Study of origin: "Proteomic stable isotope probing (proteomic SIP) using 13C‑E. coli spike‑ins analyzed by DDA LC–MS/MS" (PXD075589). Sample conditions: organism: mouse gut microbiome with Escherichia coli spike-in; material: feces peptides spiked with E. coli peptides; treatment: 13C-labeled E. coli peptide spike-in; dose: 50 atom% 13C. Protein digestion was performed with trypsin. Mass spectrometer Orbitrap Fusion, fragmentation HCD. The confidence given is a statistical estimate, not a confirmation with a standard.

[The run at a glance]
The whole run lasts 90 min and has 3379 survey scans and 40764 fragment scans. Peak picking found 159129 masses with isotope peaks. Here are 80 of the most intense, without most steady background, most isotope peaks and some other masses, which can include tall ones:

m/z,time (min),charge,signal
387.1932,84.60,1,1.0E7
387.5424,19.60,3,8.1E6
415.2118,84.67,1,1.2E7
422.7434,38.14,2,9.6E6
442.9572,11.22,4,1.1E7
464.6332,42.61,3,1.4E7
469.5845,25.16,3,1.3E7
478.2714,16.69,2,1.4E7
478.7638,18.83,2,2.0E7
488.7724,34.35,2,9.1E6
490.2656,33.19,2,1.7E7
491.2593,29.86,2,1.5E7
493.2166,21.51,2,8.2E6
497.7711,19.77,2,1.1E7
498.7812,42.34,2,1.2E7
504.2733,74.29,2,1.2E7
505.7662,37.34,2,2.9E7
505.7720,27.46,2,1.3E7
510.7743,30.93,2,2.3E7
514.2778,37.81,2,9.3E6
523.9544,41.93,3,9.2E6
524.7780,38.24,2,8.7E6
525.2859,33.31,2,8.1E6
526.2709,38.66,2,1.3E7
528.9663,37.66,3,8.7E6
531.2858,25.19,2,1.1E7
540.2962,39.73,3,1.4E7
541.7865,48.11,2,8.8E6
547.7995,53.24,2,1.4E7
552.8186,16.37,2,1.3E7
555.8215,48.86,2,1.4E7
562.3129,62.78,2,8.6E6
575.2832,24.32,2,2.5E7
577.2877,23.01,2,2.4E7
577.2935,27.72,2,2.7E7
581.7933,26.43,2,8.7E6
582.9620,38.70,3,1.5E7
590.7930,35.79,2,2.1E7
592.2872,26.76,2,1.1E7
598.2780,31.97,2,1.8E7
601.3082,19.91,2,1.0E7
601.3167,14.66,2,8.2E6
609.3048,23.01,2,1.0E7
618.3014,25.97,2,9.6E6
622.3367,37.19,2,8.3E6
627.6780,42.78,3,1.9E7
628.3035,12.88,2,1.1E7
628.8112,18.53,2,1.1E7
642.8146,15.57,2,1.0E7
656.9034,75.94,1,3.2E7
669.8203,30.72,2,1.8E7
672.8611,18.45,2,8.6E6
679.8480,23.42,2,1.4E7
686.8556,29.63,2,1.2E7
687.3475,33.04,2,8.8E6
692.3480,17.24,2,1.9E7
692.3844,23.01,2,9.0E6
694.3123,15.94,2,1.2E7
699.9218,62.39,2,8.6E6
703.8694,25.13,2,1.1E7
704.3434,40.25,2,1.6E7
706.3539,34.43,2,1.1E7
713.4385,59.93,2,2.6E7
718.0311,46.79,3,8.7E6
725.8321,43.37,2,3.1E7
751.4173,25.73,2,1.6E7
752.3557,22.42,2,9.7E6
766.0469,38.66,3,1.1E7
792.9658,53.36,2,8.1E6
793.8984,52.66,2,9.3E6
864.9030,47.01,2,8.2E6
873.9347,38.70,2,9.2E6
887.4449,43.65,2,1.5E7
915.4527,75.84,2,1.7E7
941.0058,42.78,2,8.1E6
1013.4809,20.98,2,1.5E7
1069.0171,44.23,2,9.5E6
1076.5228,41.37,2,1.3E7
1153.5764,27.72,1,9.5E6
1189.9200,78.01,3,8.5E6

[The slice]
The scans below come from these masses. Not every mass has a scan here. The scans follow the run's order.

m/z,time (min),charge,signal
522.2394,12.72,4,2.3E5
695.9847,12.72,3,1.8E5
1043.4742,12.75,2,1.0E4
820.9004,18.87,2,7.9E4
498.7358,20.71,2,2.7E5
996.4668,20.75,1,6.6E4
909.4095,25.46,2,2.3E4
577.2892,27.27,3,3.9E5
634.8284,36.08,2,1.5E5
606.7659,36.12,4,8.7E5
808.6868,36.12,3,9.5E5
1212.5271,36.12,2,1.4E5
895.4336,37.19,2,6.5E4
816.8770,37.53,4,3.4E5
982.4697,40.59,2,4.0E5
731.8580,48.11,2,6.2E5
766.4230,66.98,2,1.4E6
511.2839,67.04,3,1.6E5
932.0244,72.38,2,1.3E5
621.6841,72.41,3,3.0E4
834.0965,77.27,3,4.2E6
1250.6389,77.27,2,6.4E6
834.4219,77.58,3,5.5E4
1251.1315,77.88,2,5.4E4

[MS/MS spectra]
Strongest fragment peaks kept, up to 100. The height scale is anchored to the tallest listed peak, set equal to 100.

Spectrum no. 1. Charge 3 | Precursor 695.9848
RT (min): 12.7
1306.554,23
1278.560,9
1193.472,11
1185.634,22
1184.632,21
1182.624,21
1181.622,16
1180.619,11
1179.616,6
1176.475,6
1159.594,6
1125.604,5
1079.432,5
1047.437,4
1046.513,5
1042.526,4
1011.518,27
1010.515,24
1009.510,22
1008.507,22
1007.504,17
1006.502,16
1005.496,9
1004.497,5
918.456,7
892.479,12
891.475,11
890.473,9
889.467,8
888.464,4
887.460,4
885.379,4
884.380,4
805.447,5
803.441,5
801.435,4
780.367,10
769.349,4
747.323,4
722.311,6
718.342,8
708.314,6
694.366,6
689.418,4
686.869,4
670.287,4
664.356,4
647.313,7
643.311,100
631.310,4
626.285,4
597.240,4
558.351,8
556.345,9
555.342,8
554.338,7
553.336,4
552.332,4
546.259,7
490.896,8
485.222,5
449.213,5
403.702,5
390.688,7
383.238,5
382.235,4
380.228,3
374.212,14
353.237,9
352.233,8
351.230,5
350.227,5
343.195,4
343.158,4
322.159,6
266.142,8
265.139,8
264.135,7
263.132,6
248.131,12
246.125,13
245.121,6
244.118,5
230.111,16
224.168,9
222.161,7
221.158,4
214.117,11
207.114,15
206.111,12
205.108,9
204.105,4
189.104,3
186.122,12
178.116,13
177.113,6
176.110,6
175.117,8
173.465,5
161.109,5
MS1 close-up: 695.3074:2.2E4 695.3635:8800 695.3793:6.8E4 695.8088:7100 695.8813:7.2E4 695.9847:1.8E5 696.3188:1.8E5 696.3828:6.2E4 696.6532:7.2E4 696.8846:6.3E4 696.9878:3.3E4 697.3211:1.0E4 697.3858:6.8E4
Assignment: VNNDDRDSYNLHPGDAQR, probability 0.99
What each peak is: 175.117 (y1 +R); 374.212 (y3 +AQ); 245.121 (y4^2 +D); 546.259 (y5 +G); 643.311 (y6 +P); 322.159 (y6^2); 780.367 (y7 +H); 390.688 (y7^2); 214.117 (b2 +VN); 1079.432 (b9); 1193.472 (b10 +N); 597.240 (b10^2); 1306.554 (b11 +L); 722.311 (b12^2 +H); 626.285 (y6-NH3); 186.122 (a2); 1278.560 (a11)

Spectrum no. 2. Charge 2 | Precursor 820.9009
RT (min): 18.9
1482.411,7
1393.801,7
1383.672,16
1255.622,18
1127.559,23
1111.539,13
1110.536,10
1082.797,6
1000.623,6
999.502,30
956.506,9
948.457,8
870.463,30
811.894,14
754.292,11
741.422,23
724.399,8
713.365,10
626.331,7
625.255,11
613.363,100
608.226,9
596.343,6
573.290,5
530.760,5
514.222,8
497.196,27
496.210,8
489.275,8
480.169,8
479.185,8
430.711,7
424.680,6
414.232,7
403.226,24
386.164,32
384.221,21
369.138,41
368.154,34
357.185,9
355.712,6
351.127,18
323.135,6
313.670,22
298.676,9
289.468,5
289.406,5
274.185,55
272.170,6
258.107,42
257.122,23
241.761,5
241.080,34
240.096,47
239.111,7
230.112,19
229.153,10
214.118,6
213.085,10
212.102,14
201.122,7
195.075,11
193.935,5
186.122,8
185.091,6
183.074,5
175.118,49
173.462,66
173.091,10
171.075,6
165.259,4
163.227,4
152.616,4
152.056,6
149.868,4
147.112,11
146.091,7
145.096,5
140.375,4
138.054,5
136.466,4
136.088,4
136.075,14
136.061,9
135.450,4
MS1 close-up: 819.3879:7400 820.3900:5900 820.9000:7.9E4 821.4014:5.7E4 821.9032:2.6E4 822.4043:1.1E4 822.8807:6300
Assignment: QEQQQEEQPLEVR, probability 0.99
What each peak is: 175.118 (y1 +R); 274.185 (y2 +V); 403.226 (y3 +E); 613.363 (y5 +PL); 741.422 (y6 +Q); 870.463 (y7 +E); 999.502 (y8 +E); 1127.559 (y9 +Q); 1255.622 (y10 +Q); 1383.672 (y11 +Q); 258.107 (b2 +QE); 386.164 (b3 +Q); 514.222 (b4 +Q); 724.399 (y6-NH3); 1110.536 (y9-NH3); 240.096 (b2-H2O); 241.080 (b2-NH3); 368.154 (b3-H2O); 369.138 (b3-NH3); 496.210 (b4-H2O); 497.196 (b4-NH3); 625.255 (b5-NH3); 754.292 (b6-NH3); 230.112 (a2); 811.894 (precursor-H2O^2); 257.122 (internal-QQ); 1111.539 (y9-NH3+i)

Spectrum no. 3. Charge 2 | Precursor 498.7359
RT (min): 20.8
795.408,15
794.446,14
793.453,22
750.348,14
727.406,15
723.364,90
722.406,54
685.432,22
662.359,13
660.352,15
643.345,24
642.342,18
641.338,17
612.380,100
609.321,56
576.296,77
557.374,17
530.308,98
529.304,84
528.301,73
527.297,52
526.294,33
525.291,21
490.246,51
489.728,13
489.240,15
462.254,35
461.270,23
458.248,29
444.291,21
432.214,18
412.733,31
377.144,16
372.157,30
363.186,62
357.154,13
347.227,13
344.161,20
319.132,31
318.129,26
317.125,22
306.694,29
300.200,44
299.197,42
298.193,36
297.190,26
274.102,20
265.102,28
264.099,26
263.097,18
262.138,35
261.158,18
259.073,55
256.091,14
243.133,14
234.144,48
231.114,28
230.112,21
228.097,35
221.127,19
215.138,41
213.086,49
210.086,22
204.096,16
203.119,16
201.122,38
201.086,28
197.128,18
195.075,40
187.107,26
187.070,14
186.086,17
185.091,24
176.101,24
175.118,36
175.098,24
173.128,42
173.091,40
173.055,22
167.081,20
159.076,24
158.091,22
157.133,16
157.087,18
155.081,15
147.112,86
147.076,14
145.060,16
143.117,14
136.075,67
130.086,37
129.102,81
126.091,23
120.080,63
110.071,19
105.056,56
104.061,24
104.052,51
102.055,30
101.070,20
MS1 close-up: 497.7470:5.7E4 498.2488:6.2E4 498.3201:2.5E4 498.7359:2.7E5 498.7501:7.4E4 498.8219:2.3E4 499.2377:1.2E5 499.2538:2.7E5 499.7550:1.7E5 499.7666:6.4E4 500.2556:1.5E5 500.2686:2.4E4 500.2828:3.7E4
Assignment: DGTFDNLSK, probability 0.95
What each peak is: 147.112 (y1 +K); 234.144 (y2 +S); 347.227 (y3 +L); 461.270 (y4 +N); 576.296 (y5 +D); 723.364 (y6 +F); 173.055 (b2 +DG); 274.102 (b3 +T); 129.102 (y1-H2O); 130.086 (y1-NH3); 432.214 (y8-H2O^2); 256.091 (b3-H2O); 145.060 (a2); 489.728 (precursor-H2O^2); 120.080 (F immonium)

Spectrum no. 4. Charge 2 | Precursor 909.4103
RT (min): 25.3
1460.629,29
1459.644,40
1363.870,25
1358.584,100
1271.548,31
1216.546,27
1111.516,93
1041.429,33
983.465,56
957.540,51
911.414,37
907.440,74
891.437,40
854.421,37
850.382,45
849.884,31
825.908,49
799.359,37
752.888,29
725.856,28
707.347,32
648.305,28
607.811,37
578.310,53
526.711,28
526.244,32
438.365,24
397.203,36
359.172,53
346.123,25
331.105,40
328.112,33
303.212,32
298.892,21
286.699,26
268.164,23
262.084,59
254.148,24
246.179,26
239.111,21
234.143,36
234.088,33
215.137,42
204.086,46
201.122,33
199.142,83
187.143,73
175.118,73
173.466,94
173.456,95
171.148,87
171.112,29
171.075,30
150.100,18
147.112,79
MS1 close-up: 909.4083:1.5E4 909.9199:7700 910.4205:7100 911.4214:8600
Assignment: VVC[+57.0215]TSC[+57.0215]GAEFESGSTVK, probability 0.99
What each peak is: 147.112 (y1 +K); 246.179 (y2 +V); 578.310 (y6); 707.347 (y7 +E); 854.421 (y8 +F); 983.465 (y9 +E); 1111.516 (y11 +GA); 1271.548 (y12 +C[+57.0215]); 1358.584 (y13 +S); 1459.644 (y14 +T); 199.142 (b2 +VV); 359.172 (b3 +C[+57.0215]); 171.148 (a2)

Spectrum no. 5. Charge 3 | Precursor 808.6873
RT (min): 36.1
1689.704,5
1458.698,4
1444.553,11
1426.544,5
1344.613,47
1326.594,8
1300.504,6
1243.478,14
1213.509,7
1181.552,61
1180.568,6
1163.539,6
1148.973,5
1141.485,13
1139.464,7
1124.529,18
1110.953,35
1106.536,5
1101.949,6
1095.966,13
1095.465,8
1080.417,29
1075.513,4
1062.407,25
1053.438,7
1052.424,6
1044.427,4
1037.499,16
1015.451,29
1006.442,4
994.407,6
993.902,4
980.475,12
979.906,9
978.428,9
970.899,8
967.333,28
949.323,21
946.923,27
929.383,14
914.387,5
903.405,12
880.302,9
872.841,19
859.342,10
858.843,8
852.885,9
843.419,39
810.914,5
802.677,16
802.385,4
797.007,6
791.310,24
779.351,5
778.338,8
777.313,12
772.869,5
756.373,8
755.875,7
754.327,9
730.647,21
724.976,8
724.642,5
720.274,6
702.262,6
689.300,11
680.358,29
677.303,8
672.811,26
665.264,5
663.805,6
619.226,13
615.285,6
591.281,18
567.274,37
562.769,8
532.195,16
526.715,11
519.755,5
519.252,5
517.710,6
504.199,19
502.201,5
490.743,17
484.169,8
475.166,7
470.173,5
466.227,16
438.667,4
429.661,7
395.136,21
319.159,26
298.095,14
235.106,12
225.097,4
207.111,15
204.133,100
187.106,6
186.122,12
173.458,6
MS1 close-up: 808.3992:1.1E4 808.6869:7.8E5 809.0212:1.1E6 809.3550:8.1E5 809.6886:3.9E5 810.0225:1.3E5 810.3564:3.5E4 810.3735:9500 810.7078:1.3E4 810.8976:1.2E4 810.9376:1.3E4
Assignment: YAC[+57.0215]HSTC[+57.0215]SIYGSGHYITFDGK, probability 0.99
What each peak is: 204.133 (y2 +GK); 319.159 (y3 +D); 466.227 (y4 +F); 567.274 (y5 +T); 680.358 (y6 +I); 843.419 (y7 +Y); 980.475 (y8 +H); 490.743 (y8^2); 1037.499 (y9 +G); 519.252 (y9^2); 1124.529 (y10 +S); 562.769 (y10^2); 1181.552 (y11 +G); 591.281 (y11^2); 1344.613 (y12 +Y); 672.811 (y12^2); 772.869 (y14^2 +SI); 852.885 (y15^2 +C[+57.0215]); 903.405 (y16^2 +T); 946.923 (y17^2 +S); 1015.451 (y18^2 +H); 677.303 (y18^3); 1095.465 (y19^2 +C[+57.0215]); 730.647 (y19^3); 754.327 (y20^3 +A); 235.106 (b2 +YA); 395.136 (b3 +C[+57.0215]); 532.195 (b4 +H); 619.226 (b5 +S); 720.274 (b6 +T); 880.302 (b7 +C[+57.0215]); 967.333 (b8 +S); 484.169 (b8^2); 1080.417 (b9 +I); 1243.478 (b10 +Y); 1300.504 (b11 +G); 1444.553 (b13 +SG); 791.310 (b14^2 +H); 872.841 (b15^2 +Y); 929.383 (b16^2 +I); 979.906 (b17^2 +T); 1053.438 (b18^2 +F); 1110.953 (b19^2 +D); 1139.464 (b20^2 +G); 186.122 (y2-H2O); 187.106 (y2-NH3); 1163.539 (y11-H2O); 1326.594 (y12-H2O); 663.805 (y12-H2O^2); 1006.442 (y18-H2O^2); 702.262 (b6-H2O); 949.323 (b8-H2O); 475.166 (b8-H2O^2); 1062.407 (b9-H2O); 1426.544 (b13-H2O); 970.899 (b17-H2O^2); 1044.427 (b18-H2O^2); 1101.949 (b19-H2O^2); 207.111 (a2); 504.199 (a4); 1052.424 (a9); 802.677 (precursor-H2O^3); 225.097 (internal-HS); 298.095 (internal-C[+57.0215]H); 519.755 (y9^2+i); 1095.966 (y19^2+i)

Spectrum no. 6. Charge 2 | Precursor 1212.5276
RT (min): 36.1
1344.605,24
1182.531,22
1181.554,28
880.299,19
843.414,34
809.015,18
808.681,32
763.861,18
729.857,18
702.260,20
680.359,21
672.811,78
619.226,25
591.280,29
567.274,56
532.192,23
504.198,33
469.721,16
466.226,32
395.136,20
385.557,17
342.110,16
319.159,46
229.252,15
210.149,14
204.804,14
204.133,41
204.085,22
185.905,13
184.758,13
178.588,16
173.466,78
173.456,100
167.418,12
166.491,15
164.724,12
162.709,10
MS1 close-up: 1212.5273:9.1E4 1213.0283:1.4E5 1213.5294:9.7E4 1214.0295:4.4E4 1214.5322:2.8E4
Same neutral mass as scan 5, in a different charge state and at about the same time. Recurring here: that scan's y4, y5, y6, y7, y11, y11^2, y12 and y12^2.
Assignment: YAC[+57.0215]HSTC[+57.0215]SIYGSGHYITFDGK, probability 0.99
What each peak is: 204.133 (y2 +GK); 319.159 (y3 +D); 466.226 (y4 +F); 567.274 (y5 +T); 680.359 (y6 +I); 843.414 (y7 +Y); 1181.554 (y11); 591.280 (y11^2); 1344.605 (y12 +Y); 672.811 (y12^2); 395.136 (b3 +YAC[+57.0215]); 532.192 (b4 +H); 619.226 (b5 +S); 880.299 (b7 +TC[+57.0215]); 763.861 (y14-H2O^2); 702.260 (b6-H2O); 504.198 (a4)

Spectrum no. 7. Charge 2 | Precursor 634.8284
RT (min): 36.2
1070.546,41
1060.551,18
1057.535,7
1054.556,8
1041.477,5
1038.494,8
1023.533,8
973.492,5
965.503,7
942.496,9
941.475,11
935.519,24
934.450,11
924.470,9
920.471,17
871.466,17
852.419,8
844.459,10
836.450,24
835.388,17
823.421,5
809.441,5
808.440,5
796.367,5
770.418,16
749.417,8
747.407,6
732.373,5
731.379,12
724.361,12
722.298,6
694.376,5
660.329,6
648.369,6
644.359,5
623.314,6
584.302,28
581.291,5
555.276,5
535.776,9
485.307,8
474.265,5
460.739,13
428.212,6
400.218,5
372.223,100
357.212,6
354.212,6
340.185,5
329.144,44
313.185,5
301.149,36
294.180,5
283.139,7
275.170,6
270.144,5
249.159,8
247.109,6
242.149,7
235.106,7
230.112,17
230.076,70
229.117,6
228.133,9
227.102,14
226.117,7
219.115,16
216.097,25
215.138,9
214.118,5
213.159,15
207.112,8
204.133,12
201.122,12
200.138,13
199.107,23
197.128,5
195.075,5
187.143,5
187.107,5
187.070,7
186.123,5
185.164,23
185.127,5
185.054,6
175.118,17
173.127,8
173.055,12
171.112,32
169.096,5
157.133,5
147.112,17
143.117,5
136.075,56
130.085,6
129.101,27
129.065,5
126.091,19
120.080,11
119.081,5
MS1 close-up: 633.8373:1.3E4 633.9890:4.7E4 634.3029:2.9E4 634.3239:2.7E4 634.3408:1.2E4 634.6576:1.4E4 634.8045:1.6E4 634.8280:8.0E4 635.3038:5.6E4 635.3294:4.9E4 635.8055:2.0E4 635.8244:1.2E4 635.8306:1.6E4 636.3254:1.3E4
Assignment: TPPELAADIADR, probability 0.90
What each peak is: 175.118 (y1 +R); 474.265 (y4 +IAD); 660.329 (y6 +AD); 973.492 (y9 +ELA); 1070.546 (y10 +P); 535.776 (y10^2); 584.302 (y11^2 +P); 199.107 (b2 +TP); 171.112 (a2)

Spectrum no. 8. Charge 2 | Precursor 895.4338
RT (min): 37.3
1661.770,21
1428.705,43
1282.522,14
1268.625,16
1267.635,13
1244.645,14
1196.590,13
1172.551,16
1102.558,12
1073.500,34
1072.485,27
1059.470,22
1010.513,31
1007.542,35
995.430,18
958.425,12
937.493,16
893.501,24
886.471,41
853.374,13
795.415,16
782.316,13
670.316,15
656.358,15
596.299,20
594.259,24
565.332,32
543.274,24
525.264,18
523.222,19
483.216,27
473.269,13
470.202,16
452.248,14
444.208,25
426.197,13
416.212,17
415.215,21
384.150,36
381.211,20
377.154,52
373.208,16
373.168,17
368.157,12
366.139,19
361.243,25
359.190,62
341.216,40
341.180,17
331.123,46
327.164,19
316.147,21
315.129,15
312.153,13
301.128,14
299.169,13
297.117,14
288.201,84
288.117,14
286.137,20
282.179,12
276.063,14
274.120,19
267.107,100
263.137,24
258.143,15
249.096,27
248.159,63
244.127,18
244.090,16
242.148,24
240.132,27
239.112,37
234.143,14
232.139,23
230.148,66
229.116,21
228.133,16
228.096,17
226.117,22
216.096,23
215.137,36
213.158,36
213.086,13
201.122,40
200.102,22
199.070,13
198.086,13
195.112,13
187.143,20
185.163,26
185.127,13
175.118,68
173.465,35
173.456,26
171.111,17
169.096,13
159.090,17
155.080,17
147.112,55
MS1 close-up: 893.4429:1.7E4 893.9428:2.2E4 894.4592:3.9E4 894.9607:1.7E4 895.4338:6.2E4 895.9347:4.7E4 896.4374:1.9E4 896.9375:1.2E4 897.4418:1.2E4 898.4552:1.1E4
Assignment: HEQQAGMAAATEGFLTK, probability 0.99
What each peak is: 147.112 (y1 +K); 248.159 (y2 +T); 361.243 (y3 +L); 565.332 (y5 +GF); 795.415 (y7 +TE); 937.493 (y9 +AA); 1196.590 (y12 +GMA); 1267.635 (y13 +A); 267.107 (b2 +HE); 523.222 (b4 +QQ); 594.259 (b5 +A); 782.316 (b7 +GM); 995.430 (b10 +AAA); 230.148 (y2-H2O); 249.096 (b2-H2O); 377.154 (b3-H2O); 239.112 (a2); 226.117 (internal-AAT-H2O); 244.127 (internal-AAT); 274.120 (internal-MAA); 288.117 (internal-TEG); 373.168 (internal-AATE)

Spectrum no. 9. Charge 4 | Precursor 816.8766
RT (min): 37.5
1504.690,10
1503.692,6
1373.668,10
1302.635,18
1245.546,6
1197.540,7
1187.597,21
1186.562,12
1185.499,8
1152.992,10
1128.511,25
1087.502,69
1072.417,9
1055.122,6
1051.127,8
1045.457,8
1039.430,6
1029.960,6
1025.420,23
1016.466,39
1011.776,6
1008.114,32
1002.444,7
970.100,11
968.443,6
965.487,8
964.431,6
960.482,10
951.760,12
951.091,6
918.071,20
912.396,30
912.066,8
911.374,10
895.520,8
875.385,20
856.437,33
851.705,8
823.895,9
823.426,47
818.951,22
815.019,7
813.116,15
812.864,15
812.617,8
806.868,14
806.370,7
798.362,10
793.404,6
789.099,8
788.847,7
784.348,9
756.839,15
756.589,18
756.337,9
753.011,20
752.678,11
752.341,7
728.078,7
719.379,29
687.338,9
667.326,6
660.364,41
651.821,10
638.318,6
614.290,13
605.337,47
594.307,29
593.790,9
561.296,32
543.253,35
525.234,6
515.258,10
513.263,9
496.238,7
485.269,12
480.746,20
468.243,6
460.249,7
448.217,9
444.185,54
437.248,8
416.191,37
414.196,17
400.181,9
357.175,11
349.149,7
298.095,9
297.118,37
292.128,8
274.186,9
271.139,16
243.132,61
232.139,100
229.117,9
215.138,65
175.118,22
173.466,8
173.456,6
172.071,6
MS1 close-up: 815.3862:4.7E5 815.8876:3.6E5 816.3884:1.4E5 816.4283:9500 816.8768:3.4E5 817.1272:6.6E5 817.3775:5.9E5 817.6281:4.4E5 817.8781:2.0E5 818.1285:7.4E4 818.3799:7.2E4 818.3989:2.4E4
Assignment: no reliable match

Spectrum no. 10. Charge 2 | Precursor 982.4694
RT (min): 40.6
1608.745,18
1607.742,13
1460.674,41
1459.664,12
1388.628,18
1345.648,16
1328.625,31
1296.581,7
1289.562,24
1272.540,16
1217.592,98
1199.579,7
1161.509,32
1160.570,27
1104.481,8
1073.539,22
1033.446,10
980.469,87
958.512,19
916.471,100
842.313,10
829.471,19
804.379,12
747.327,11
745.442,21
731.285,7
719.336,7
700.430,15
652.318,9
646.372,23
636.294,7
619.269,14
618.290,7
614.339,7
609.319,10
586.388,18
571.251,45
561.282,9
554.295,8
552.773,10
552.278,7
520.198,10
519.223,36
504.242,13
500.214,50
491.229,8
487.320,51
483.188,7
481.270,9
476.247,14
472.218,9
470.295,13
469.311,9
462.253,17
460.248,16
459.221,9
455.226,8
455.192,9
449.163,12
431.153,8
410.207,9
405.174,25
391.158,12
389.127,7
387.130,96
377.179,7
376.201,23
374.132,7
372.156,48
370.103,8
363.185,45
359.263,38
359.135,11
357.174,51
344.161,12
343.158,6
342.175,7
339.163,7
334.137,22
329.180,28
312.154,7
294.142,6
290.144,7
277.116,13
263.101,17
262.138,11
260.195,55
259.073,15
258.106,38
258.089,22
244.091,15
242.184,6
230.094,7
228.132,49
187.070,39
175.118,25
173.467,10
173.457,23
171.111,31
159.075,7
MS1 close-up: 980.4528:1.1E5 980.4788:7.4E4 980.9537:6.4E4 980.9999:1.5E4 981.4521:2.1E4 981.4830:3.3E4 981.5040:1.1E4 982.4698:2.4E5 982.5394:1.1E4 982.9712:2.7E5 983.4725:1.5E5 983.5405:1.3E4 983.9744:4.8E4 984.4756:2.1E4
Assignment: VAGEFDQGSDEENVQVLK, probability 0.99
What each peak is: 260.195 (y2 +LK); 359.263 (y3 +V); 487.320 (y4 +Q); 586.388 (y5 +V); 700.430 (y6 +N); 829.471 (y7 +E); 958.512 (y8 +E); 1073.539 (y9 +D); 1160.570 (y10 +S); 1217.592 (y11 +G); 1345.648 (y12 +Q); 1460.674 (y13 +D); 1607.742 (y14 +F); 804.379 (y14^2); 171.111 (b2 +VA); 228.132 (b3 +G); 357.174 (b4 +E); 504.242 (b5 +F); 619.269 (b6 +D); 747.327 (b7 +Q); 242.184 (y2-H2O); 469.311 (y4-H2O); 470.295 (y4-NH3); 1199.579 (y11-H2O); 1328.625 (y12-NH3); 339.163 (b4-H2O); 329.180 (a4); 476.247 (a5); 258.106 (internal-AGE); 334.137 (internal-GEF); 342.175 (internal-NVQ); 343.158 (internal-ENV); 389.127 (internal-GSDE); 391.158 (internal-FDQ); 405.174 (internal-AGEF); 449.163 (internal-GEFD); 520.198 (internal-EFDQ); 1608.745 (y14+i)

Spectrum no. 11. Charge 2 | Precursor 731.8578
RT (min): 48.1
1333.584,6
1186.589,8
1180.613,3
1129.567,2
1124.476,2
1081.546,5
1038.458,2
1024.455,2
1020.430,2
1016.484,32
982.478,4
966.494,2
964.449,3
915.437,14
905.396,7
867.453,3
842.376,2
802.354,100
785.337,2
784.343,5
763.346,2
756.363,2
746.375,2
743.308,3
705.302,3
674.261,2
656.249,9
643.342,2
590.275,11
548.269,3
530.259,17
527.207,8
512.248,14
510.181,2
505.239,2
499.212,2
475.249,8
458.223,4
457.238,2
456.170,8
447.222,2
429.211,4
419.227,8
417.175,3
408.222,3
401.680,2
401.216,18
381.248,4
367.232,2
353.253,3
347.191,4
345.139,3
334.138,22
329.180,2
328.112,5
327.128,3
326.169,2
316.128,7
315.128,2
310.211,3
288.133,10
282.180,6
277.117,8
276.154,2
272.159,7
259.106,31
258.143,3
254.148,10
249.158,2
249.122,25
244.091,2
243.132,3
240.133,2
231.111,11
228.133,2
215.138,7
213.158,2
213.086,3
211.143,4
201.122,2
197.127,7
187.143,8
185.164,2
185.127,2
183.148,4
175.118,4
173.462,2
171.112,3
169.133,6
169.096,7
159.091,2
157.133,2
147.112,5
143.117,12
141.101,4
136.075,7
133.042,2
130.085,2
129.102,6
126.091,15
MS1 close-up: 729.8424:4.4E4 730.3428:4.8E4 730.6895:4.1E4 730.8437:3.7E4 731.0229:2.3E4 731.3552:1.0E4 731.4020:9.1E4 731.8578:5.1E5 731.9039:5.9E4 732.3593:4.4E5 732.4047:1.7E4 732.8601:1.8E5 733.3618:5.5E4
Assignment: EFGITIPDDQAEK, probability 0.99
What each peak is: 147.112 (y1 +K); 276.154 (y2 +E); 347.191 (y3 +A); 475.249 (y4 +Q); 590.275 (y5 +D); 705.302 (y6 +D); 802.354 (y7 +P); 401.680 (y7^2); 915.437 (y8 +I); 458.223 (y8^2); 1016.484 (y9 +T); 1129.567 (y10 +I); 1186.589 (y11 +G); 277.117 (b2 +EF); 334.138 (b3 +G); 447.222 (b4 +I); 548.269 (b5 +T); 129.102 (y1-H2O); 130.085 (y1-NH3); 258.143 (y2-H2O); 329.180 (y3-H2O); 457.238 (y4-H2O); 784.343 (y7-H2O); 259.106 (b2-H2O); 316.128 (b3-H2O); 429.211 (b4-H2O); 530.259 (b5-H2O); 643.342 (b6-H2O); 249.122 (a2); 419.227 (a4); 143.117 (internal-GI-CO); 171.112 (internal-GI); 183.148 (internal-IP-CO); 187.143 (internal-IT-CO); 197.127 (internal-IT-H2O); 211.143 (internal-IP); 213.086 (internal-PD); 215.138 (internal-IT); 244.091 (internal-DQ); 254.148 (internal-GIT-H2O); 272.159 (internal-GIT); 315.128 (internal-DQA); 326.169 (internal-IPD); 328.112 (internal-PDD); 456.170 (internal-PDDQ); 527.207 (internal-PDDQA); 656.249 (internal-PDDQAE)

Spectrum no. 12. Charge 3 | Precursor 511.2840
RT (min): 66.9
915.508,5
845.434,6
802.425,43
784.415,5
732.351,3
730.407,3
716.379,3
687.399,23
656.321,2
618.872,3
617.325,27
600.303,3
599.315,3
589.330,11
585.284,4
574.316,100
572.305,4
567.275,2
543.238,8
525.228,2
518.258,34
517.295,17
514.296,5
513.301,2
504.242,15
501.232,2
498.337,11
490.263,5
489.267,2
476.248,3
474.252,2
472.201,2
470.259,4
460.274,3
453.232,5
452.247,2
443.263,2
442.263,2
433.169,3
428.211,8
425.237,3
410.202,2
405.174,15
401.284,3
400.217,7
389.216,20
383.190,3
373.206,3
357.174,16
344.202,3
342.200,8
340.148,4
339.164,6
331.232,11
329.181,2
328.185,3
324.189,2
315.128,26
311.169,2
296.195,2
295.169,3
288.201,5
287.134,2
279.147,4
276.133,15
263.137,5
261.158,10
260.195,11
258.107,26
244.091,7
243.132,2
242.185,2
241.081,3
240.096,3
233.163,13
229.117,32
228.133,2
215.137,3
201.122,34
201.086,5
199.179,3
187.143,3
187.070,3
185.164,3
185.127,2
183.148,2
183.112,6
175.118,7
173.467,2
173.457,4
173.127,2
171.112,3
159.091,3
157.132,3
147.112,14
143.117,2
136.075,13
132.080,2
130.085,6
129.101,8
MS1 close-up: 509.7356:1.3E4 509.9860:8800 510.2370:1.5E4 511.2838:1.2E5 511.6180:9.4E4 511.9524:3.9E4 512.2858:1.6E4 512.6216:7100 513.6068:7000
Assignment: IFQEVIDLGGEAIK, probability 0.99
What each peak is: 147.112 (y1 +K); 260.195 (y2 +I); 331.232 (y3 +A); 460.274 (y4 +E); 517.295 (y5 +G); 574.316 (y6 +G); 687.399 (y7 +L); 344.202 (y7^2); 802.425 (y8 +D); 915.508 (y9 +I); 261.158 (b2 +IF); 389.216 (b3 +Q); 518.258 (b4 +E); 617.325 (b5 +V); 730.407 (b6 +I); 845.434 (b7 +D); 129.101 (y1-H2O); 130.085 (y1-NH3); 242.185 (y2-H2O); 442.263 (y4-H2O); 279.147 (y6-NH3^2); 784.415 (y8-H2O); 501.232 (b4-NH3); 599.315 (b5-H2O); 600.303 (b5-NH3); 233.163 (a2); 490.263 (a4); 589.330 (a5); 143.117 (internal-LG-CO); 157.132 (internal-AI-CO); 171.112 (internal-LG); 185.127 (internal-AI); 187.070 (internal-GE); 201.086 (internal-EA); 201.122 (internal-EV-CO); 228.133 (internal-LGG); 229.117 (internal-EV); 240.096 (internal-QE-H2O); 244.091 (internal-GGE); 258.107 (internal-QE); 276.133 (internal-FQ); 315.128 (internal-GGEA); 324.189 (internal-EVI-H2O); 328.185 (internal-VID); 339.164 (internal-QEV-H2O); 342.200 (internal-EVI); 357.174 (internal-QEV); 405.174 (internal-FQE); 470.259 (internal-QEVI); 504.242 (internal-FQEV)

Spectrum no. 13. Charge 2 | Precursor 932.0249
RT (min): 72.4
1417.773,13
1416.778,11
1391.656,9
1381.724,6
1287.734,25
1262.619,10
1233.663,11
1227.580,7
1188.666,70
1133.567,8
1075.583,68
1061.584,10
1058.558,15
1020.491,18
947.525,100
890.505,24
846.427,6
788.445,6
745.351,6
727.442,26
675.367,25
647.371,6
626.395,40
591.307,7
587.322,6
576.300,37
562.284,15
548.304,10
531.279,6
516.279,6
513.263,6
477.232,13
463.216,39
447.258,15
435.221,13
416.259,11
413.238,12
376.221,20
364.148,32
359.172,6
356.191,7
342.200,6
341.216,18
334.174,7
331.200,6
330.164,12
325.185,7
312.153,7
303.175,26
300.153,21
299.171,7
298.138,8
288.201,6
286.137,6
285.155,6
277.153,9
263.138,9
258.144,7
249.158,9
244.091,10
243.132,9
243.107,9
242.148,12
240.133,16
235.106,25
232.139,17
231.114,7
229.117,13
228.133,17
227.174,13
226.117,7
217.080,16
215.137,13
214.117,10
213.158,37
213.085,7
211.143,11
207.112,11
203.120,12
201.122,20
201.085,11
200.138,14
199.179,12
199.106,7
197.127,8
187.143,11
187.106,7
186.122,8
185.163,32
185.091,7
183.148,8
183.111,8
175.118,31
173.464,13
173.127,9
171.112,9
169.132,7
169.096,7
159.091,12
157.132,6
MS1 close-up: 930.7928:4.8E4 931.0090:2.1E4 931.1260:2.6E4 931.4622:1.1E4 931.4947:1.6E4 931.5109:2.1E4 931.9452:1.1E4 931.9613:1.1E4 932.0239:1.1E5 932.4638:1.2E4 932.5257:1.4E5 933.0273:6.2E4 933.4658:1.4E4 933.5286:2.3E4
Assignment: IVYAEVLQGYTPIIGAR, probability 0.99
What each peak is: 175.118 (y1 +R); 303.175 (y3 +GA); 416.259 (y4 +I); 626.395 (y6 +PI); 727.442 (y7 +T); 890.505 (y8 +Y); 947.525 (y9 +G); 1075.583 (y10 +Q); 1188.666 (y11 +L); 1287.734 (y12 +V); 1416.778 (y13 +E); 213.158 (b2 +IV); 376.221 (b3 +Y); 447.258 (b4 +A); 576.300 (b5 +E); 675.367 (b6 +V); 788.445 (b7 +L); 1058.558 (y10-NH3); 185.163 (a2); 548.304 (a5); 647.371 (a6); 171.112 (internal-IG); 183.148 (internal-PI-CO); 199.106 (internal-TP); 199.179 (internal-II-CO); 201.085 (internal-AE); 201.122 (internal-EV-CO); 207.112 (internal-YA-CO); 211.143 (internal-PI); 227.174 (internal-II); 229.117 (internal-EV); 235.106 (internal-YA); 242.148 (internal-LQ); 263.138 (internal-VY); 299.171 (internal-LQG); 300.153 (internal-AEV); 334.174 (internal-VYA); 341.216 (internal-VLQ); 342.200 (internal-EVL); 364.148 (internal-YAE); 413.238 (internal-AEVL); 463.216 (internal-VYAE); 1417.773 (y13+i)

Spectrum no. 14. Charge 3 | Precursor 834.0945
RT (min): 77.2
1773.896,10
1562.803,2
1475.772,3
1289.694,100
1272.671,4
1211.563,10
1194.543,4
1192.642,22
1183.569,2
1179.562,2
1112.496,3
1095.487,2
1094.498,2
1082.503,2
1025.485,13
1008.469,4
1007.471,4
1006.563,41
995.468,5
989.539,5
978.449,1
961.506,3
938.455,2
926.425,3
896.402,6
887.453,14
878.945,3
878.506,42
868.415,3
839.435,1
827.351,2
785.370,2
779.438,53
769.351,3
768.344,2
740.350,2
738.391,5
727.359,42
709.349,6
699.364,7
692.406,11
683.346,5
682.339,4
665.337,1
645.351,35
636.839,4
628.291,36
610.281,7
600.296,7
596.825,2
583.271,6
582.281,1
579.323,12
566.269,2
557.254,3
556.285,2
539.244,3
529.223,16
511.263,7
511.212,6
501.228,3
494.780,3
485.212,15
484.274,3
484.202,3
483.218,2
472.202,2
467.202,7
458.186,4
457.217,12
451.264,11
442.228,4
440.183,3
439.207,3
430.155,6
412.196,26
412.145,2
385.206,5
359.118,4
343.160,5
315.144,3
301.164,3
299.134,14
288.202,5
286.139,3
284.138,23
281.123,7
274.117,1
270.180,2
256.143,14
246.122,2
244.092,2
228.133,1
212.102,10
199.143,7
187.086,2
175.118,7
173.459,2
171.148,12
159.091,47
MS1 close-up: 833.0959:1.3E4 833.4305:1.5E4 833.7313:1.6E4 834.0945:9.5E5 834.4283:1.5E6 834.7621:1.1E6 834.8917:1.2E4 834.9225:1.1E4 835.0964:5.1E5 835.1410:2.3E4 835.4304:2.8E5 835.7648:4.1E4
Assignment: VVGGEDAVPNSWPWQVSLQYLR, probability 0.99
What each peak is: 175.118 (y1 +R); 288.202 (y2 +L); 451.264 (y3 +Y); 579.323 (y4 +Q); 692.406 (y5 +L); 779.438 (y6 +S); 878.506 (y7 +V); 1006.563 (y8 +Q); 1192.642 (y9 +W); 596.825 (y9^2); 1289.694 (y10 +P); 645.351 (y10^2); 1475.772 (y11 +W); 738.391 (y11^2); 1562.803 (y12 +S); 1773.896 (y14 +PN); 887.453 (y14^2); 199.143 (b2 +VV); 442.228 (b5 +GGE); 557.254 (b6 +D); 628.291 (b7 +A); 727.359 (b8 +V); 938.455 (b10 +PN); 1025.485 (b11 +S); 1211.563 (b12 +W); 989.539 (y8-NH3); 494.780 (y8-H2O^2); 1272.671 (y10-NH3); 636.839 (y10-NH3^2); 878.945 (y14-NH3^2); 539.244 (b6-H2O); 610.281 (b7-H2O); 709.349 (b8-H2O); 1007.471 (b11-H2O); 1194.543 (b12-NH3); 171.148 (a2); 600.296 (a7); 699.364 (a8); 1183.569 (a12); 212.102 (internal-PN); 228.133 (internal-QV); 244.092 (internal-GGE); 246.122 (internal-SW-CO); 256.143 (internal-WP-CO); 274.117 (internal-SW); 281.123 (internal-PNS-H2O); 284.138 (internal-WP); 286.139 (internal-DAV); 299.134 (internal-PNS); 315.144 (internal-WQ); 343.160 (internal-VGGE); 359.118 (internal-GGED); 412.196 (internal-PWQ); 485.212 (internal-PNSW); 511.263 (internal-PWQV); 768.344 (internal-PNSWPW); 159.091 (W immonium); 1008.469 (b11-H2O+i)

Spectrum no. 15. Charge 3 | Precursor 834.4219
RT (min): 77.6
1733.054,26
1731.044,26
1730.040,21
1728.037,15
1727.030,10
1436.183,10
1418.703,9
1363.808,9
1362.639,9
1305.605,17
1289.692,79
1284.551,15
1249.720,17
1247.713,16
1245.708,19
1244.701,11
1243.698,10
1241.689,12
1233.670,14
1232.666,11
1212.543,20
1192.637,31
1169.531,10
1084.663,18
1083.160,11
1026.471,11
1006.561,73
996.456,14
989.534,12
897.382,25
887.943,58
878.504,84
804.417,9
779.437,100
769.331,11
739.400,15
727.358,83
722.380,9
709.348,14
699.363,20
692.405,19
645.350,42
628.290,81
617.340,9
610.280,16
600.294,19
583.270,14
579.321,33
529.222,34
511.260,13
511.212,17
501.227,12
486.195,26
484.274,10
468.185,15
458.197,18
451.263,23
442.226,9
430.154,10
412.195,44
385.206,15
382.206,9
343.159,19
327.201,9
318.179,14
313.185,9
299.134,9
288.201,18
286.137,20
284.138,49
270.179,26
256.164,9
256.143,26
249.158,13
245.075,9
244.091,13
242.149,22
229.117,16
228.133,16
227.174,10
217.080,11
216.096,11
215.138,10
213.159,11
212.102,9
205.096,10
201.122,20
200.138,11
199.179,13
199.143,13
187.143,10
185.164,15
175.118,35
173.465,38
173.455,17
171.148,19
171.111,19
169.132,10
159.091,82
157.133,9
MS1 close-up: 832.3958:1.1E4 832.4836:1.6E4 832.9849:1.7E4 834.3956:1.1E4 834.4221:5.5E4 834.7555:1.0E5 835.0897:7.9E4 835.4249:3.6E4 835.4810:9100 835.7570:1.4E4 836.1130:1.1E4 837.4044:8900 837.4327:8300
Compared with scan 14, the neutral mass is about 0.98 Da heavier. The peaks in common include that scan's y4, y5, y6, y7, y8, y9, y10 and y10^2. Moved by the same mass, divided by the ion's charge: scan 14's b11 to 1026.471, b12 to 1212.543, y14^2 to 887.943.
Assignment: VVGGEDAVPN[+0.9840]SWPWQVSLQYLR, probability 0.95
What each peak is: 175.118 (y1 +R); 288.201 (y2 +L); 451.263 (y3 +Y); 579.321 (y4 +Q); 692.405 (y5 +L); 779.437 (y6 +S); 878.504 (y7 +V); 1006.561 (y8 +Q); 1192.637 (y9 +W); 1289.692 (y10 +P); 645.350 (y10^2); 887.943 (y14^2); 199.143 (b2 +VV); 256.164 (b3 +G); 313.185 (b4 +G); 442.226 (b5 +E); 628.290 (b7 +DA); 727.358 (b8 +V); 1026.471 (b11 +PN[+0.9840]S); 1212.543 (b12 +W); 989.534 (y8-NH3); 610.280 (b7-H2O); 709.348 (b8-H2O); 171.148 (a2); 600.294 (a7); 699.363 (a8); 171.111 (internal-AV); 200.138 (internal-QV-CO); 201.122 (internal-SL); 217.080 (internal-ED-CO); 228.133 (internal-QV); 242.149 (internal-LQ); 244.091 (internal-GGE); 245.075 (internal-ED); 256.143 (internal-WP-CO); 284.138 (internal-WP); 286.137 (internal-DAV); 343.159 (internal-VGGE); 412.195 (internal-PWQ); 486.195 (internal-PN[+0.9840]SW); 511.260 (internal-PWQV); 769.331 (internal-PN[+0.9840]SWPW); 159.091 (W immonium)

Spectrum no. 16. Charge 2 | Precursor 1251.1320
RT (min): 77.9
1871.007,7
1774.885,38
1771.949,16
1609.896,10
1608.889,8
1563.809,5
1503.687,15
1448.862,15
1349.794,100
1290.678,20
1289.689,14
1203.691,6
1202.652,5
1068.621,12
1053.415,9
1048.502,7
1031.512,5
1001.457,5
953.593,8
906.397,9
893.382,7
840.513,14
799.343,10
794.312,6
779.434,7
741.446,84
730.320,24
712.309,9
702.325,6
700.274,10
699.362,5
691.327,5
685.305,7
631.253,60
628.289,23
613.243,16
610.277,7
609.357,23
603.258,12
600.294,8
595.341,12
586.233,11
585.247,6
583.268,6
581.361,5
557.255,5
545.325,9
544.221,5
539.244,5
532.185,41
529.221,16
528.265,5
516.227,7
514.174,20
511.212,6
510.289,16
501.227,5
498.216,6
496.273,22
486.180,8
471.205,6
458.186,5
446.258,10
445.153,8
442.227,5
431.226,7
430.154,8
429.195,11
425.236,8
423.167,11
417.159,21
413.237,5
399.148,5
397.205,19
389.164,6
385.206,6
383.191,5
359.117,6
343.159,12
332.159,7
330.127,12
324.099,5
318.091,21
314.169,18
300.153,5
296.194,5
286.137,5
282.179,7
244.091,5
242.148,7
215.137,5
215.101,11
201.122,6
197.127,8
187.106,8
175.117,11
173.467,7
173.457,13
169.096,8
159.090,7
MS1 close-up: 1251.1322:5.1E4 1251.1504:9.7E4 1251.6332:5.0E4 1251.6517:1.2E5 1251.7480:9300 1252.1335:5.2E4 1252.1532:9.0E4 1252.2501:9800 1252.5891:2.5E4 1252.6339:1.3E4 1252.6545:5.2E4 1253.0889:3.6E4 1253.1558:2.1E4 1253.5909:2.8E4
Assignment: VVGGEDAVPNSWPWQ[+0.9840]VSLQYLR, probability 0.45 or VVGGEDAVPN[+0.9840]SWPWQVSLQYLR, probability 0.35
Same sequence; the site is what is uncertain.
What each peak is, assuming the first: 175.117 (y1 +R); 779.434 (y6); 1290.678 (y10); 1563.809 (y12 +SW); 1774.885 (y14 +PN); 442.227 (b5); 557.255 (b6 +D); 628.289 (b7 +A); 539.244 (b6-H2O); 610.277 (b7-H2O); 600.294 (a7); 159.090 (W immonium)

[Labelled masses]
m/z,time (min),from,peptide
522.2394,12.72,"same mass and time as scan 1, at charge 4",VNNDDRDSYNLHPGDAQR
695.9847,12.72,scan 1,VNNDDRDSYNLHPGDAQR
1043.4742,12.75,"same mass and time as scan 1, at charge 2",VNNDDRDSYNLHPGDAQR
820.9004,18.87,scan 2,QEQQQEEQPLEVR
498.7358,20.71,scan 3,DGTFDNLSK
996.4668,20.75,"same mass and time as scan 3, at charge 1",DGTFDNLSK
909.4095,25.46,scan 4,VVC[+57.0215]TSC[+57.0215]GAEFESGSTVK
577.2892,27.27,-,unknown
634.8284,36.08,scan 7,TPPELAADIADR
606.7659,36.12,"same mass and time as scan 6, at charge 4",YAC[+57.0215]HSTC[+57.0215]SIYGSGHYITFDGK
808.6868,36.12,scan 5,YAC[+57.0215]HSTC[+57.0215]SIYGSGHYITFDGK
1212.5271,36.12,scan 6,YAC[+57.0215]HSTC[+57.0215]SIYGSGHYITFDGK
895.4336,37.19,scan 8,HEQQAGMAAATEGFLTK
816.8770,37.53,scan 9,unknown
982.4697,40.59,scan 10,VAGEFDQGSDEENVQVLK
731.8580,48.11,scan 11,EFGITIPDDQAEK
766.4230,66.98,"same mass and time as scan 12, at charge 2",IFQEVIDLGGEAIK
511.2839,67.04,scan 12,IFQEVIDLGGEAIK
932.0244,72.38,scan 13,IVYAEVLQGYTPIIGAR
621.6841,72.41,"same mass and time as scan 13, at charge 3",IVYAEVLQGYTPIIGAR
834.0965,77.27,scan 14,VVGGEDAVPNSWPWQVSLQYLR
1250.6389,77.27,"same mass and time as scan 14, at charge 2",VVGGEDAVPNSWPWQVSLQYLR
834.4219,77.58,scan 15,VVGGEDAVPN[+0.9840]SWPWQVSLQYLR
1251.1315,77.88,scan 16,VVGGEDAVPNSWPWQ[+0.9840]VSLQYLR (only a guess)